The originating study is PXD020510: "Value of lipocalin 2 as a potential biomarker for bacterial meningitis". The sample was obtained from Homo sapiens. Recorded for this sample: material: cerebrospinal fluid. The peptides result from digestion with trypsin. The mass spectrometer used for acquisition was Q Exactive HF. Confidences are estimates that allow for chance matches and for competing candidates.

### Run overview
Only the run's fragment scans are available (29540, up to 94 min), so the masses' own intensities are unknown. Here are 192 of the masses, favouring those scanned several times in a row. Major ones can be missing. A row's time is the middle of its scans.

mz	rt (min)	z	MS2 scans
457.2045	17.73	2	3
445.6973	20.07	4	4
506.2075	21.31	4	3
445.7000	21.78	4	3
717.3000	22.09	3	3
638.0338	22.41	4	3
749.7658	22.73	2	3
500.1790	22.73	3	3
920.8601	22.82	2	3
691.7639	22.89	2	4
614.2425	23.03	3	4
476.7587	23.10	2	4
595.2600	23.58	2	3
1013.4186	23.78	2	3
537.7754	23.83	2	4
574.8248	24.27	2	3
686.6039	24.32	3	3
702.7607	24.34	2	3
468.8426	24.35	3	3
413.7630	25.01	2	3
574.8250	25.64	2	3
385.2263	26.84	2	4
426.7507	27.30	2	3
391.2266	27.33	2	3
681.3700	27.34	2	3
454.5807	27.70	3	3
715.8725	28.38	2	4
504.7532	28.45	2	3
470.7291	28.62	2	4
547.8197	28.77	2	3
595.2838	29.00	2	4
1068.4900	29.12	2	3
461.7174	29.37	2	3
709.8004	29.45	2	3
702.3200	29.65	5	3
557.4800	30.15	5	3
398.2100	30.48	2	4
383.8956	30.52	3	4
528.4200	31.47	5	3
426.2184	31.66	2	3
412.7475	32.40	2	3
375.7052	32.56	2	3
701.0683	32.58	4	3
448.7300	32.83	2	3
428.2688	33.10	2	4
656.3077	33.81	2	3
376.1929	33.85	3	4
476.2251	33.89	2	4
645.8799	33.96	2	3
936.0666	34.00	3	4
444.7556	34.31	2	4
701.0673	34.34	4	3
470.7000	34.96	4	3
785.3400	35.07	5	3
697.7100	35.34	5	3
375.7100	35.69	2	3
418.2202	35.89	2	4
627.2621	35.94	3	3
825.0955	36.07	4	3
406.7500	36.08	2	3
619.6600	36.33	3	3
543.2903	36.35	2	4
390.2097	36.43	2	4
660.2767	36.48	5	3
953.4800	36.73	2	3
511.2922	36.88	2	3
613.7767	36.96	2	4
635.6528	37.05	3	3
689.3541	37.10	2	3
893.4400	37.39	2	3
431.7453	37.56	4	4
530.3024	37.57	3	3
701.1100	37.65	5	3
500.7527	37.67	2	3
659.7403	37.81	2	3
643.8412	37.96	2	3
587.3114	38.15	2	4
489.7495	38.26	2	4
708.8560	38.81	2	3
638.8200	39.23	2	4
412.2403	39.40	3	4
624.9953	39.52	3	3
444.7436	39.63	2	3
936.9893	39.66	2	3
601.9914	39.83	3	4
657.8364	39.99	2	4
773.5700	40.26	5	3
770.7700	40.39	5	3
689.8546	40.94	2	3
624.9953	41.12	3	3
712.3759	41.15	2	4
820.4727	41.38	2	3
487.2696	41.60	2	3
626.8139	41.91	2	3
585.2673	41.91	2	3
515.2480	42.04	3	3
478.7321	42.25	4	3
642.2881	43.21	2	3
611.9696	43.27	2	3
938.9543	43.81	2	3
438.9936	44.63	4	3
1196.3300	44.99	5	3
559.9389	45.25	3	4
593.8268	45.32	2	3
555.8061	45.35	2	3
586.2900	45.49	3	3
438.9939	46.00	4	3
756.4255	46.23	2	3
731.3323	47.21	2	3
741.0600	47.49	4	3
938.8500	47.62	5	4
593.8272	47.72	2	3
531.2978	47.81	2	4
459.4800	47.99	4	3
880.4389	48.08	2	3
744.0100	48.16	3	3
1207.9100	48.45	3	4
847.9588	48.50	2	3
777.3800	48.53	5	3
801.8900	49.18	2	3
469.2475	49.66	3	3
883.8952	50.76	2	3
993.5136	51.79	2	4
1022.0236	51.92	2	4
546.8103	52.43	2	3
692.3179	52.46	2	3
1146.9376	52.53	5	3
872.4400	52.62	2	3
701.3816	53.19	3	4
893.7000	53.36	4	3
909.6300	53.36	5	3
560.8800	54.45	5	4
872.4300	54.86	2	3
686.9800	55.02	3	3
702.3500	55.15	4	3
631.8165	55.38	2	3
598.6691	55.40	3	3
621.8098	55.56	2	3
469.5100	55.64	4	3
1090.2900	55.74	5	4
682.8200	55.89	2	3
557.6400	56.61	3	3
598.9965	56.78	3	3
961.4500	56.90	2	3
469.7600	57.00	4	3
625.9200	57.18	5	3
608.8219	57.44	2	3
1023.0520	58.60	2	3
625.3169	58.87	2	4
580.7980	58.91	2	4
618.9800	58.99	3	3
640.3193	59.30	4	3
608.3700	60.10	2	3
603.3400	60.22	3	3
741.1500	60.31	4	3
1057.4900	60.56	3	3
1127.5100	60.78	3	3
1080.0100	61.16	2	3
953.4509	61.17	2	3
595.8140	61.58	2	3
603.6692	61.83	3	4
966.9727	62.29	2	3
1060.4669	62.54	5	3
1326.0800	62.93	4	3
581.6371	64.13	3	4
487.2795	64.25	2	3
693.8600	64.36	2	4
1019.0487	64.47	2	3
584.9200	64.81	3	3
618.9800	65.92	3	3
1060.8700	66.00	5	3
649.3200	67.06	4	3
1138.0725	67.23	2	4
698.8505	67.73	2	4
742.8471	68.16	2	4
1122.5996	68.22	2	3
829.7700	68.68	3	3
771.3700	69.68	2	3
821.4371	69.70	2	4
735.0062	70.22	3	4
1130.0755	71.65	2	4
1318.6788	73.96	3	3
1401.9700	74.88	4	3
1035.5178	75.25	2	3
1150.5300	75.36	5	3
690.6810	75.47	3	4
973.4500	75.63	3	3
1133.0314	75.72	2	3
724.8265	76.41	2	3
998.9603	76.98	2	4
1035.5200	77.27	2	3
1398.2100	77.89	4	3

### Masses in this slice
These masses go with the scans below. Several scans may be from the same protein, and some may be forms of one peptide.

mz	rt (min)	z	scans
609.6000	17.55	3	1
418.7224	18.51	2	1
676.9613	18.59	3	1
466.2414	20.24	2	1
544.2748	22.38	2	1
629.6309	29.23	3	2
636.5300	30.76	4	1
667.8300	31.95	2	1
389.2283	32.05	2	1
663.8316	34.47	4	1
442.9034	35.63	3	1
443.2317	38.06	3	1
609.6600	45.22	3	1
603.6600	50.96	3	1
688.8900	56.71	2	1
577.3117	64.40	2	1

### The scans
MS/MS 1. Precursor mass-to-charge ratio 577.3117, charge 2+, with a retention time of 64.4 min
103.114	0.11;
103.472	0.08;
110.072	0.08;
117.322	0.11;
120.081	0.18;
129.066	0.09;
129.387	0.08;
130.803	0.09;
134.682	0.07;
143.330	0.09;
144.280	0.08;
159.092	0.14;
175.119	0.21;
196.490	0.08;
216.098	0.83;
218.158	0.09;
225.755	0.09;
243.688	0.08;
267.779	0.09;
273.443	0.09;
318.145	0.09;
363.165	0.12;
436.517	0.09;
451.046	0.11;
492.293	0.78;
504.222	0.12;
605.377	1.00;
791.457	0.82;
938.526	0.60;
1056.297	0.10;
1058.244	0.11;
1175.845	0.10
Annotation:
175.119: y1+
492.293: y4+
605.377: y5+
791.457: y6+
938.526: y7+
216.098: b2+
363.165: b3+
120.081: immonium F
159.092: immonium W
Possible identities: {"TNFWIGLFR": "99%"}
Source protein: Macrophage mannose receptor 1 (MRC1, P22897)

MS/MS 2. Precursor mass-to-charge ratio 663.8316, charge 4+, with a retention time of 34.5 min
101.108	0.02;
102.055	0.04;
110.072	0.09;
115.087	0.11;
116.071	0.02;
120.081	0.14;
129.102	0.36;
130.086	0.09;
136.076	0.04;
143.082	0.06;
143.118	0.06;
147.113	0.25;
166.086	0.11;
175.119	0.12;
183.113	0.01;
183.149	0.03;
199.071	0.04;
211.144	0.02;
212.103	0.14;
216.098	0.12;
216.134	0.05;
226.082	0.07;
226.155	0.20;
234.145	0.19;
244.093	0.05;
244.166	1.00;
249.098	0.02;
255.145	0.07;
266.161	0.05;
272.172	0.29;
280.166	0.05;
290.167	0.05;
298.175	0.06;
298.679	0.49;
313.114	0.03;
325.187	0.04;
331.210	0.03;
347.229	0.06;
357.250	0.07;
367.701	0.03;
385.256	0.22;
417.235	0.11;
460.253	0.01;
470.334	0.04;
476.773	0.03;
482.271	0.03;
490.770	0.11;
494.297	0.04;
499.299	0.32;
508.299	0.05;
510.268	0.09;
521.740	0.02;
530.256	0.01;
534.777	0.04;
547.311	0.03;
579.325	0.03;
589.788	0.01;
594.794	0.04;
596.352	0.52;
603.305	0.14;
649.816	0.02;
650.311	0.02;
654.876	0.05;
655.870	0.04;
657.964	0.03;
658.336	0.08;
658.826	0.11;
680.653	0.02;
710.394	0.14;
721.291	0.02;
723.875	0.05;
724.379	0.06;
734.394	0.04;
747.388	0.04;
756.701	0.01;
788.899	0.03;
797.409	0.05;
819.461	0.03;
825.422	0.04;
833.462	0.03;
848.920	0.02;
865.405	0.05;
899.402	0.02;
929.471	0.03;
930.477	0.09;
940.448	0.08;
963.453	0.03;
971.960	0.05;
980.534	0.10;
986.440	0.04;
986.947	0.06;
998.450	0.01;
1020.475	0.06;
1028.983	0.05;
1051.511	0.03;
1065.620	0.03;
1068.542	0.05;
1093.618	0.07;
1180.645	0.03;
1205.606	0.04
Annotation:
147.113: y1+
234.145: y2+
347.229: y3+
143.082: b2+
129.102: y1-H2O+
130.086: y1-NH3+
216.134: y2-H2O+
115.087: a2+
101.108: immonium K
102.055: immonium E
Possible identities: {"AAVKKEGGALSEAM(ox)SLEGDEWELSK picked at isotope +1": "45%"}

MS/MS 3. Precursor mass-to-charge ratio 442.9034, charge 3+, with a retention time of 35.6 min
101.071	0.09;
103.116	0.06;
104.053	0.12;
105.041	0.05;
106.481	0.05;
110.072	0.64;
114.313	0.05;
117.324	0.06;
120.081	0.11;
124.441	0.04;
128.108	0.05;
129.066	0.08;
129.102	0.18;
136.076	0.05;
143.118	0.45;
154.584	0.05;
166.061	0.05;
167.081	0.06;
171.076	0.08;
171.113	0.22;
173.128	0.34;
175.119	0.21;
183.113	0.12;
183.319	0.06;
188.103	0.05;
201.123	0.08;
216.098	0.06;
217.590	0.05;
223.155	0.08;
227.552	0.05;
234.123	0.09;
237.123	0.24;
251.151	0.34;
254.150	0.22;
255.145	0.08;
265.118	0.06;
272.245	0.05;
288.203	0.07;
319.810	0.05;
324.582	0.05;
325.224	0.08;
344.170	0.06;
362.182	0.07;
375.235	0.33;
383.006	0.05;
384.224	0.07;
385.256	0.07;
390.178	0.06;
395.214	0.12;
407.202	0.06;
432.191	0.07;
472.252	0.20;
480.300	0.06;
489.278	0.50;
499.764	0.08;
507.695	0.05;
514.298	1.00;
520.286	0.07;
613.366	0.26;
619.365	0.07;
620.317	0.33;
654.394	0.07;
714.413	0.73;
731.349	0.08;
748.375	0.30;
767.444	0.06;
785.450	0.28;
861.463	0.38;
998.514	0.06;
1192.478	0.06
Annotation:
175.119: y1+
288.203: y2+
375.235: y3+
489.278: y4+
620.317: y5+
748.375: y6+
861.463: y7+
998.514: y8+
499.764: y8++
216.098: b2+
472.252: y4-NH3+
731.349: y6-NH3+
188.103: a2+
101.071: immonium Q
104.053: immonium M
110.072: immonium H
Possible identities: {"NTLHLQMNSLR": "99%"}
Source protein: Probable non-functional immunoglobulin heavy variable 3-38-3 (IGHV3-38-3, P0DTE1)

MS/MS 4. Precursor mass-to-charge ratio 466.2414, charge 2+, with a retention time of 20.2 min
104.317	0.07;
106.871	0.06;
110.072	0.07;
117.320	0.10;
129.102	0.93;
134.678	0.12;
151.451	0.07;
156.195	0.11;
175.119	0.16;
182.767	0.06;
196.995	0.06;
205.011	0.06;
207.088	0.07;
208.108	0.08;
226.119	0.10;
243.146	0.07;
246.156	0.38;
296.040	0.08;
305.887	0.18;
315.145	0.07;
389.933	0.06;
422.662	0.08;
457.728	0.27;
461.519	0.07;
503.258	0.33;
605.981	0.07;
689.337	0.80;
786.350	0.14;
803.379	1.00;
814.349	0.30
Annotation:
175.119: y1+
246.156: y2+
503.258: y4+
689.337: y5+
803.379: y6+
243.146: b2+
786.350: y6-NH3+
226.119: b2-NH3+
457.728: precursor-NH3++
315.145: int. WQ
Possible identities: {"KNWQEAR": "99%"}
Source protein: Macrophage mannose receptor 1 (MRC1, P22897)

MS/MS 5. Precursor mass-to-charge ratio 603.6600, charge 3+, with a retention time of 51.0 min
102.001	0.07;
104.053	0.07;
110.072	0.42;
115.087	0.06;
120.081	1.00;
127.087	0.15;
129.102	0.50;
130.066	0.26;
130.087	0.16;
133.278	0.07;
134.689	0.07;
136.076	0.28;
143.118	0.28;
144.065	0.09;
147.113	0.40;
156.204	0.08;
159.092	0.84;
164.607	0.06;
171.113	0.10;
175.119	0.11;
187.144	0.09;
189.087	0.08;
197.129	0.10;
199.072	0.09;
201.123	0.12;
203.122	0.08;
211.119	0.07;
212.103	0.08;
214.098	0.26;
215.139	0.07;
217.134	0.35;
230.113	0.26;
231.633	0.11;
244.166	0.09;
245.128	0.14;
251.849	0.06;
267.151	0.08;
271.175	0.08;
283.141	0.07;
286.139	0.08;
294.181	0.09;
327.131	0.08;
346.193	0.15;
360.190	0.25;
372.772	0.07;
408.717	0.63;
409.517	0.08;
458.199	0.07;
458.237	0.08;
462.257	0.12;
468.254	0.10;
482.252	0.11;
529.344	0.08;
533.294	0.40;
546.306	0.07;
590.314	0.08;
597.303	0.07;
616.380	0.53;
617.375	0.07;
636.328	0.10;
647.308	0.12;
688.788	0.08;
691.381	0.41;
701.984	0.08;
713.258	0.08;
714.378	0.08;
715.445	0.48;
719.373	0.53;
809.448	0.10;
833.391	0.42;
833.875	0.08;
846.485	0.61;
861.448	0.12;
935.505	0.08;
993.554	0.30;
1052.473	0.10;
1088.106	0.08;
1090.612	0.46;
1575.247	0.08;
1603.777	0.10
Annotation:
175.119: y1+
529.344: y4+
616.380: y5+
715.445: y6+
846.485: y7+
993.554: y8+
1090.612: y9+
462.257: b4+
231.633: b4++
533.294: b5+
267.151: b5++
719.373: b6+
360.190: b6++
408.717: b7++
482.252: b8++
597.303: b10++
271.175: y2-NH3+
211.119: b2-NH3+
691.381: a6+
201.123: int. SL
217.134: int. PF-CO
245.128: int. PF
104.053: immonium M
110.072: immonium H
120.081: immonium F
159.092: immonium W
Possible identities: {"ARPHAWPFMVSLQLR": "90%"}
Source protein: Neutrophil elastase (ELANE, P08246)

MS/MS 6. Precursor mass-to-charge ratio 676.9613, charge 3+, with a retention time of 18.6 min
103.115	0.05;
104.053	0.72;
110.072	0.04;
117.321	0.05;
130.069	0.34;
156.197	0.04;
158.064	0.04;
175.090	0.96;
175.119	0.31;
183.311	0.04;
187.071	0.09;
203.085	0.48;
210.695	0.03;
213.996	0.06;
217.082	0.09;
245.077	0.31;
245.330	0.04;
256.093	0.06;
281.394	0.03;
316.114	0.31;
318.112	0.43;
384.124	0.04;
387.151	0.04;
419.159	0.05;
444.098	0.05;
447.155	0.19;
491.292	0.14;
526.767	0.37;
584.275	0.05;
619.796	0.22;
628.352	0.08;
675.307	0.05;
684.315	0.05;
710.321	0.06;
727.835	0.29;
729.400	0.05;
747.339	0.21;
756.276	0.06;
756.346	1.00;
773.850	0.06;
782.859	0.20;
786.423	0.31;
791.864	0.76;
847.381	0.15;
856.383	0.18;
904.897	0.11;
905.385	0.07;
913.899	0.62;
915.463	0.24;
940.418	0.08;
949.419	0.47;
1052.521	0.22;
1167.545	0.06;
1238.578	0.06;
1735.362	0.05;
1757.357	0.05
Annotation:
175.119: y1+
491.292: y4+
628.352: y5+
729.400: y6+
786.423: y7+
915.463: y8+
1052.521: y9+
526.767: y9++
1167.545: y10+
584.275: y10++
1238.578: y11+
619.796: y11++
684.315: y12++
727.835: y13++
756.346: y14++
791.864: y15++
856.383: y16++
913.899: y17++
949.419: y18++
203.085: b2+
318.112: b3+
447.155: b4+
675.307: y12-H2O++
747.339: y14-H2O++
782.859: y15-H2O++
847.381: y16-H2O++
904.897: y17-H2O++
905.385: y17-NH3++
940.418: y18-H2O++
175.090: a2+
419.159: a4+
187.071: int. AD
217.082: int. SE
245.077: int. DE
316.114: int. ADE
387.151: int. ADEA
104.053: immonium M
110.072: immonium H
Possible identities: {"MADEAGSEADHEGTHSTKR": "99%"}
Source protein: Fibrinogen alpha chain (FGA, P02671)

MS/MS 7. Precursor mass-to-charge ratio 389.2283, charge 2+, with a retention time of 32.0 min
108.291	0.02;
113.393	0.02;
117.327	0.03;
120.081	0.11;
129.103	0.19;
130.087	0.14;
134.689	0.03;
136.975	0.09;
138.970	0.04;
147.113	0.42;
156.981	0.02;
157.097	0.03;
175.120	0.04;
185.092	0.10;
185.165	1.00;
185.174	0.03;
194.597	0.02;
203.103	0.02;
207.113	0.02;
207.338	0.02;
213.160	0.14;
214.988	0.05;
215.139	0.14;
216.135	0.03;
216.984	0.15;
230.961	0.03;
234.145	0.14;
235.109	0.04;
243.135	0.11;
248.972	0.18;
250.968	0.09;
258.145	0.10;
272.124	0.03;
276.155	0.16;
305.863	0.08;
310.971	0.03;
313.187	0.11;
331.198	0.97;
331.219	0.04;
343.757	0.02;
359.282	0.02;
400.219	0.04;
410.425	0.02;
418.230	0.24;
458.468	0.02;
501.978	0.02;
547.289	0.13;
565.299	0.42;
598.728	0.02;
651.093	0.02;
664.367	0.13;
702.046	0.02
Annotation:
147.113: y1+
234.145: y2+
331.198: y3+
418.230: y4+
565.299: y5+
664.367: y6+
213.160: b2+
129.103: y1-H2O+
130.087: y1-NH3+
216.135: y2-H2O+
313.187: y3-H2O+
400.219: y4-H2O+
547.289: y5-H2O+
185.165: a2+
157.097: int. SP-CO
185.092: int. SP
207.113: int. FS-CO
235.109: int. FS
272.124: int. SPS
120.081: immonium F
Possible identities: {"LVFSPSK": "99%"}
Source protein: Alpha-2-macroglobulin (A2M, P01023)

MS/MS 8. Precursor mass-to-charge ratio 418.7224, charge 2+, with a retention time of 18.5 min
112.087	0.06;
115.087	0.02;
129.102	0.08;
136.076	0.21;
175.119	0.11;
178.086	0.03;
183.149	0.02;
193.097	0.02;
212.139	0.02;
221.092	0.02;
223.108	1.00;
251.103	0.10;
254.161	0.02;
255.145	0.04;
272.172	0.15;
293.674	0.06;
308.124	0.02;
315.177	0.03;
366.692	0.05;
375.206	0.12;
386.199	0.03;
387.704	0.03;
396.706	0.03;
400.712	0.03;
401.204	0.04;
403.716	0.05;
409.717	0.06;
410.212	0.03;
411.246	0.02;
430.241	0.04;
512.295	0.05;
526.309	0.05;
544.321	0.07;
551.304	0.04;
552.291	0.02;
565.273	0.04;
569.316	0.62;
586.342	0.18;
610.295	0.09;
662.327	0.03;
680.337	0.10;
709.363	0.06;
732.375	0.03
Annotation:
175.119: y1+
272.172: y2+
586.342: y5+
293.674: y5++
375.206: y6++
251.103: b2+
308.124: b3+
565.273: b5+
662.327: b6+
254.161: y2-H2O+
255.145: y2-NH3+
411.246: y3-NH3+
512.295: y4-NH3+
569.316: y5-NH3+
732.375: y6-NH3+
366.692: y6-NH3++
223.108: a2+
409.717: precursor-H2O++
410.212: precursor-NH3++
193.097: int. YG-CO
221.092: int. YG
315.177: int. GTR
112.087: immonium R-NH3
136.076: immonium Y
Possible identities: {"SYGTRPR": "95%"}
Source protein: Pigment epithelium-derived factor (SERPINF1, P36955)

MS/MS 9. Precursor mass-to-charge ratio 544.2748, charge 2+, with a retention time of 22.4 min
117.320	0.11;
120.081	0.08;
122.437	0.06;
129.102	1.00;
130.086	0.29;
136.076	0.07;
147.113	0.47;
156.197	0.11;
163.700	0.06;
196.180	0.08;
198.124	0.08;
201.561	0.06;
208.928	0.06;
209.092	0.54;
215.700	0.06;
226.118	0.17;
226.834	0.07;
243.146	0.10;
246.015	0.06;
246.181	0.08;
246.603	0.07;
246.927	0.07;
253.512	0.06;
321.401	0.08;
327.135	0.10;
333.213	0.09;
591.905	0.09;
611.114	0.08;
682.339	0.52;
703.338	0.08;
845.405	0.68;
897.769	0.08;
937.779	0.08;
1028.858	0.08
Annotation:
147.113: y1+
246.181: y2+
333.213: y3+
682.339: y6+
845.405: y7+
243.146: b2+
129.102: y1-H2O+
130.086: y1-NH3+
226.118: b2-NH3+
327.135: int. YY
136.076: immonium Y
Possible identities: {"NKYYADSVK": "99%"}
Source protein: Immunoglobulin heavy variable 3-30-5 (IGHV3-30-5, P0DP03) (or a close relative)

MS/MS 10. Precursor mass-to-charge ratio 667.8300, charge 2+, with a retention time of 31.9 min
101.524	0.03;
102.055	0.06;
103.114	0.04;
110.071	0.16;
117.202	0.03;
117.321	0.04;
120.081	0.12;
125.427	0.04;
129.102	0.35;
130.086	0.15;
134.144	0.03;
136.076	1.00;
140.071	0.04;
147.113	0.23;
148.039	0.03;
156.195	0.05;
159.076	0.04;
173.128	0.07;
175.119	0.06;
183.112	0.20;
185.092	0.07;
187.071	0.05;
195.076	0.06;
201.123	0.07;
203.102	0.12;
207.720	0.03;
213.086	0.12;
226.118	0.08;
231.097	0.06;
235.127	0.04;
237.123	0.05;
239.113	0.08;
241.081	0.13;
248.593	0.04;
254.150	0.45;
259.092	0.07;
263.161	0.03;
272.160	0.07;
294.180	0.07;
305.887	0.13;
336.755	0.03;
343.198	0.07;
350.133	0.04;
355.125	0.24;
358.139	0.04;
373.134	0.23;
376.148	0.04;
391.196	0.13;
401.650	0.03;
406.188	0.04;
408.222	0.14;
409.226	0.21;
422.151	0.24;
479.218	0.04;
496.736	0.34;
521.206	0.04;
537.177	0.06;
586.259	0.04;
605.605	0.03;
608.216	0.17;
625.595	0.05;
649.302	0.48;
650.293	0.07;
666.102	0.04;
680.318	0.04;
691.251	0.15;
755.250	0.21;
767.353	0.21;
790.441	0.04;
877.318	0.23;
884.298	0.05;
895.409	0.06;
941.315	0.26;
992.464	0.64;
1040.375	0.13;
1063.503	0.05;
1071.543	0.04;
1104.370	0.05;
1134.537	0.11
Annotation:
175.119: y1+
680.318: y5+
767.353: y6+
895.409: y7+
992.464: y8+
496.736: y8++
1063.503: y9+
1134.537: y10+
201.123: b2+
272.160: b3+
343.198: b4+
183.112: b2-H2O+
254.150: b3-H2O+
173.128: a2+
537.177: int. QSVC[+119.0041]
Possible identities: {"VTAAPQSVC[+119.0041]ALR": "35%"}
Source protein: Alpha-2-macroglobulin (A2M, P01023), if the peptide is right

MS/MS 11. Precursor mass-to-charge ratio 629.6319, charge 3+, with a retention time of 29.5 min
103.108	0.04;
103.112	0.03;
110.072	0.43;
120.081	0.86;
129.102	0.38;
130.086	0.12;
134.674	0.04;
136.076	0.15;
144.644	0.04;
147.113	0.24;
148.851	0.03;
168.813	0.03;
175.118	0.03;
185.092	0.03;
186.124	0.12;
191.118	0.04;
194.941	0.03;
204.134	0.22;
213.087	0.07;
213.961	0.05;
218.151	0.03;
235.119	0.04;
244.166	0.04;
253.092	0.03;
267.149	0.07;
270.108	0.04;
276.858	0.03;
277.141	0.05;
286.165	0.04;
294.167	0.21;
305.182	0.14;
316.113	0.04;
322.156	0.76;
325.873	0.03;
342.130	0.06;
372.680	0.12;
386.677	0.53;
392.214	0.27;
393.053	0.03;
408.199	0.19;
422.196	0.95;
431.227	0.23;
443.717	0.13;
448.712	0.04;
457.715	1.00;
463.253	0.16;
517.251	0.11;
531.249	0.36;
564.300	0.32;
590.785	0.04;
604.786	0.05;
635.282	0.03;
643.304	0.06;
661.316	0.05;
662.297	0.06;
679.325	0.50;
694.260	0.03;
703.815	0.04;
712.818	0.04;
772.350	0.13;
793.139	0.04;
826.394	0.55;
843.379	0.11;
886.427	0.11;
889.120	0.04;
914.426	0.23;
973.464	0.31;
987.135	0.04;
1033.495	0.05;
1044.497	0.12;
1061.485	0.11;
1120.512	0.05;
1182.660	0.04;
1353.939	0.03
Annotation:
147.113: y1+
204.134: y2+
305.182: y3+
392.214: y4+
463.253: y5+
564.300: y6+
679.325: y7+
826.394: y8+
973.464: y9+
1044.497: y10+
294.167: b2+
431.227: b3+
643.304: b5+
322.156: b5++
772.350: b6+
386.677: b6++
843.379: b7+
422.196: b7++
914.426: b8+
457.715: b8++
1061.485: b9+
531.249: b9++
604.786: b10++
662.297: b11++
712.818: b12++
129.102: y1-H2O+
130.086: y1-NH3+
186.124: y2-H2O+
661.316: y7-H2O+
277.141: b2-NH3+
448.712: b8-H2O++
703.815: b12-H2O++
886.427: a8+
1033.495: a9+
185.092: int. PD-CO
213.087: int. PD
235.119: int. HP
316.113: int. DEA
342.130: int. PDE
110.072: immonium H
120.081: immonium F
Possible identities: {"HRHPDEAAFFDTASTGK": "99%"}
Source protein: Fibrinogen alpha chain (FGA, P02671)

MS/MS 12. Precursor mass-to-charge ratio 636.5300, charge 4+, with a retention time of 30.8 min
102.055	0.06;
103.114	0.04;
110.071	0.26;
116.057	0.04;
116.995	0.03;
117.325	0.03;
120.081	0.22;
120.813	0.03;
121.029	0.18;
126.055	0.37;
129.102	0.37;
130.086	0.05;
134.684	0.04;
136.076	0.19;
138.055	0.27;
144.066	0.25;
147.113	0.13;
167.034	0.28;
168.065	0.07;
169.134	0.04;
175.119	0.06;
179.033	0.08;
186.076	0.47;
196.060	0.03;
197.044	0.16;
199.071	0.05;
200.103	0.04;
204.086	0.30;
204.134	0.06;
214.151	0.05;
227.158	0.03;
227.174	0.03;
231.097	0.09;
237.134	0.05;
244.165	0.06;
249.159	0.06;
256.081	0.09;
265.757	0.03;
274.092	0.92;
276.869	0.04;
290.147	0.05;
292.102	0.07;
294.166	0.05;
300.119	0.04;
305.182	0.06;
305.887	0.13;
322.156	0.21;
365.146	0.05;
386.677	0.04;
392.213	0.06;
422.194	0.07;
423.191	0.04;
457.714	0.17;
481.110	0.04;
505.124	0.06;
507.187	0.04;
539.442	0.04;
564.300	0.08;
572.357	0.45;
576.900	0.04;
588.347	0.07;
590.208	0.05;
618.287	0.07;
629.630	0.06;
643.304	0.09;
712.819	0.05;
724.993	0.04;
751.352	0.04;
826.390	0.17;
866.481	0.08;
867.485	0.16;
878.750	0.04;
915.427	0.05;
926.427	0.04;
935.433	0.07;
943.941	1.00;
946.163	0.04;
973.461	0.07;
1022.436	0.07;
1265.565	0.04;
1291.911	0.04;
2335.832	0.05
Annotation:
147.113: y1+
204.134: y2+
305.182: y3+
392.213: y4+
564.300: y6+
826.390: y8+
973.461: y9+
294.166: b2+
643.304: b5+
322.156: b5++
386.677: b6++
422.194: b7++
457.714: b8++
712.819: b12++
129.102: y1-H2O+
130.086: y1-NH3+
138.055: HexNAc fragment oxonium
144.066: HexNAc fragment oxonium
168.065: HexNAc-2H2O oxonium
186.076: HexNAc-H2O oxonium
204.086: HexNAc oxonium
274.092: NeuAc-H2O oxonium
292.102: NeuAc oxonium
629.630: Y0+++
943.941: Y0++
290.147: int. AAF
102.055: immonium E
110.071: immonium H
120.081: immonium F
Possible identities: {"HRHPDEAAFFDTASTGK, carrying O-linked sugar of composition HexNAc1Hex1NeuAc1 (+656.228 Da) at an undetermined site": "90%"}
Source protein: Fibrinogen alpha chain (FGA, P02671)

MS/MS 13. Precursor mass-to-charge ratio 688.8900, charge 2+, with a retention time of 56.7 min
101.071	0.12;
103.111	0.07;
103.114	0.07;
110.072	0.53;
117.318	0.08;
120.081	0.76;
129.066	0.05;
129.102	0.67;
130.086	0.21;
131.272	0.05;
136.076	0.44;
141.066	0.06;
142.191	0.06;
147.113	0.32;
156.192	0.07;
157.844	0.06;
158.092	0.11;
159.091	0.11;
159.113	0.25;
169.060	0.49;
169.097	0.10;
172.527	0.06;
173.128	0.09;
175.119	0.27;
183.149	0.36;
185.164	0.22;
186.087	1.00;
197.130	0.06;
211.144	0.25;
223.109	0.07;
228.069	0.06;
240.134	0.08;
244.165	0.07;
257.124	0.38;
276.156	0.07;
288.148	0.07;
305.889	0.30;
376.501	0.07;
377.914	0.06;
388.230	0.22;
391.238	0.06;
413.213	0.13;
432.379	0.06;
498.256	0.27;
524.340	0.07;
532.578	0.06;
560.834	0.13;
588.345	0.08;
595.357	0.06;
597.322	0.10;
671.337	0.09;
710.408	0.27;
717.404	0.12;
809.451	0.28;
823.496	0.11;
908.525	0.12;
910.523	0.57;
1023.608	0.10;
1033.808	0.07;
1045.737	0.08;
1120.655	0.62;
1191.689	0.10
Annotation:
147.113: y1+
498.256: y4+
597.322: y5+
710.408: y6+
823.496: y7+
910.523: y8+
1023.608: y9+
1120.655: y10+
560.834: y10++
1191.689: y11+
186.087: b2+
257.124: b3+
129.102: y1-H2O+
130.086: y1-NH3+
169.060: b2-NH3+
158.092: a2+
169.097: int. AP
183.149: int. PL-CO
211.144: int. PL
524.340: int. PLSLL
101.071: immonium Q
136.076: immonium Y
Possible identities: {"GQAPLSLLVSYTK": "99%"}
Source protein: Vitamin D-binding protein (GC, P02774)

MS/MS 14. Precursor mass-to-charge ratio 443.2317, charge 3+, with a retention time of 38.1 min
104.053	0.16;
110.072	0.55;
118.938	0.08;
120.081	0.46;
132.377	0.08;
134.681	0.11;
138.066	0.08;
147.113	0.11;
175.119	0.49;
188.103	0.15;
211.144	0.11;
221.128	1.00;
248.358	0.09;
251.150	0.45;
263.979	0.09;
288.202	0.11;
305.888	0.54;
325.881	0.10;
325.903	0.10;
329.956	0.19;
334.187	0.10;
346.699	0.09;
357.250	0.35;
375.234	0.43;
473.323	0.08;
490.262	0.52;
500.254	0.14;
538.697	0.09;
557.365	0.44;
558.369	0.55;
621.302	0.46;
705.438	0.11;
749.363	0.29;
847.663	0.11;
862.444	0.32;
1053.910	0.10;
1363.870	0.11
Relative to scan 3, this peptide measures about 0.98 Da heavier. Shared peaks include that scan's y1+, y2+ and y3+. Shifted by that mass, divided by the ion's charge: scan 3's y4+ to 490.262, y5+ to 621.302, y6+ to 749.363, y7+ to 862.444, y8++ to 500.254.
Annotation:
175.119: y1+
288.202: y2+
375.234: y3+
490.262: y4+
621.302: y5+
749.363: y6+
862.444: y7+
500.254: y8++
188.103: a2+
104.053: immonium M
110.072: immonium H
Possible identities: {"NTLHLQMN(deam)SLR": "99%"}
Source protein: Probable non-functional immunoglobulin heavy variable 3-38-3 (IGHV3-38-3, P0DTE1)

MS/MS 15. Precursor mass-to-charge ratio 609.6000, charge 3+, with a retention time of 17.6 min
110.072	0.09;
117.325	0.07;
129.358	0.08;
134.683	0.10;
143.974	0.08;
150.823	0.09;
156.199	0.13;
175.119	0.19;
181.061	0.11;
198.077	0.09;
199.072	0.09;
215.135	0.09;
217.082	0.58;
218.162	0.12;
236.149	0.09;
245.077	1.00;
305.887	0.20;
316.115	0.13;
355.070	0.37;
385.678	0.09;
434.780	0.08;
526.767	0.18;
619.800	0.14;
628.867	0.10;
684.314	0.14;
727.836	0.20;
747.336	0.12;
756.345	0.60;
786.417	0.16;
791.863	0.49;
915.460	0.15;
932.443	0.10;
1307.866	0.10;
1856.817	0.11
Against scan 6, the neutral mass is about 202.08 Da lighter. The peaks in common include that scan's y7+, y8+, y9++, y11++, y12++, y13++, y14++ and y15++. Moved by the same mass: scan 6's b4+ to 245.077 (b2+ here).
Annotation:
175.119: y1+
786.417: y7+
915.460: y8+
526.767: y9++
619.800: y11++
684.314: y12++
727.836: y13++
756.345: y14++
791.863: y15++
245.077: b2+
316.115: b3+
747.336: y14-H2O++
217.082: a2+
110.072: immonium H
Possible identities: {"DEAGSEADHEGTHSTKR": "99%"}
Source protein: Fibrinogen alpha chain (FGA, P02671)

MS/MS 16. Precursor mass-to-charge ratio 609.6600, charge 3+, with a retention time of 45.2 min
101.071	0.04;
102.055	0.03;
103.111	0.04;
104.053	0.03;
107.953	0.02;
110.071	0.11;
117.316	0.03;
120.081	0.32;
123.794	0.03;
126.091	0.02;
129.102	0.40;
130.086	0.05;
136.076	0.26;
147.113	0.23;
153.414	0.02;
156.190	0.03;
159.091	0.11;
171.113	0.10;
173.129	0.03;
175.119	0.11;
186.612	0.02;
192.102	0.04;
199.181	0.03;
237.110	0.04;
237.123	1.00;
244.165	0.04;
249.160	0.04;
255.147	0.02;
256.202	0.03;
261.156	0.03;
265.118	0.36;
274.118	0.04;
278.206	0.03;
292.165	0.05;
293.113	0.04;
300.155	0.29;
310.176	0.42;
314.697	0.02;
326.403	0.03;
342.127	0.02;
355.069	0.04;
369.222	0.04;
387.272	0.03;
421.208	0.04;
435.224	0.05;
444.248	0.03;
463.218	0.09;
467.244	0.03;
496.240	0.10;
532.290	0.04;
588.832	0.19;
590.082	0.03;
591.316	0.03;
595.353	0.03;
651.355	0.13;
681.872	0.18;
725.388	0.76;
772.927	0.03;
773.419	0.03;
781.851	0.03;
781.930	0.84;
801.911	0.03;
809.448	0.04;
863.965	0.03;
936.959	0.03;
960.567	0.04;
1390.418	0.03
Annotation:
175.119: y1+
369.222: y3+
651.355: y6+
532.290: y9++
588.832: y10++
681.872: y11++
725.388: y12++
781.930: y13++
265.118: b2+
255.147: y2-NH3+
772.927: y13-H2O++
773.419: y13-NH3++
237.123: a2+
274.118: int. SW
101.071: immonium Q
136.076: immonium Y
159.091: immonium W
Possible identities: {"TYLSWLQQRPGQPPR": "99%"}
Source protein: Probable non-functional immunoglobulin kappa variable 2D-24 (IGKV2D-24, A0A075B6R9) (or a close relative)

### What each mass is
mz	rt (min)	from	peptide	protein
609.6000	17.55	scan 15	DEAGSEADHEGTHSTKR	FGA
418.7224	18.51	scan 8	SYGTRPR	SERPINF1
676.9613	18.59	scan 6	MADEAGSEADHEGTHSTKR	FGA
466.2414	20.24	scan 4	KNWQEAR	MRC1
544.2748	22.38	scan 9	NKYYADSVK	IGHV3-30-5 (or a close relative)
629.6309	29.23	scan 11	HRHPDEAAFFDTASTGK	FGA
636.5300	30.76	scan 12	HRHPDEAAFFDTASTGK plus O-linked sugar of composition HexNAc1Hex1NeuAc1 (+656.228 Da), site not determined	FGA
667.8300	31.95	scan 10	VTAAPQSVC[+119.0041]ALR (only a guess)	A2M, if the peptide is right
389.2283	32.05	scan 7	LVFSPSK	A2M
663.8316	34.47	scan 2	AAVKKEGGALSEAM(ox)SLEGDEWELSK picked at isotope +1 (only a guess)	-
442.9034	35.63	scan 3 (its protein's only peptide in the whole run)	NTLHLQMNSLR	IGHV3-38-3 (rests on one peptide)
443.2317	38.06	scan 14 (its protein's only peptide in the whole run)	NTLHLQMN(deam)SLR	IGHV3-38-3 (rests on one peptide)
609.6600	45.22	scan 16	TYLSWLQQRPGQPPR	IGKV2D-24 (or a close relative)
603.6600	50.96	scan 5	ARPHAWPFMVSLQLR	ELANE
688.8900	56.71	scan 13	GQAPLSLLVSYTK	GC
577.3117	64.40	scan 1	TNFWIGLFR	MRC1

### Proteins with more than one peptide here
- Scans 1 and 4: 2 peptides of Macrophage mannose receptor 1 (MRC1, P22897). These scans cover residues 968-974 and 1293-1301 of its 1456 residues.
- Scans 6, 11, 12 and 15: 3 peptides of Fibrinogen alpha chain (FGA, P02671). These scans cover residues 511-527 and 603-621 of its 866 residues.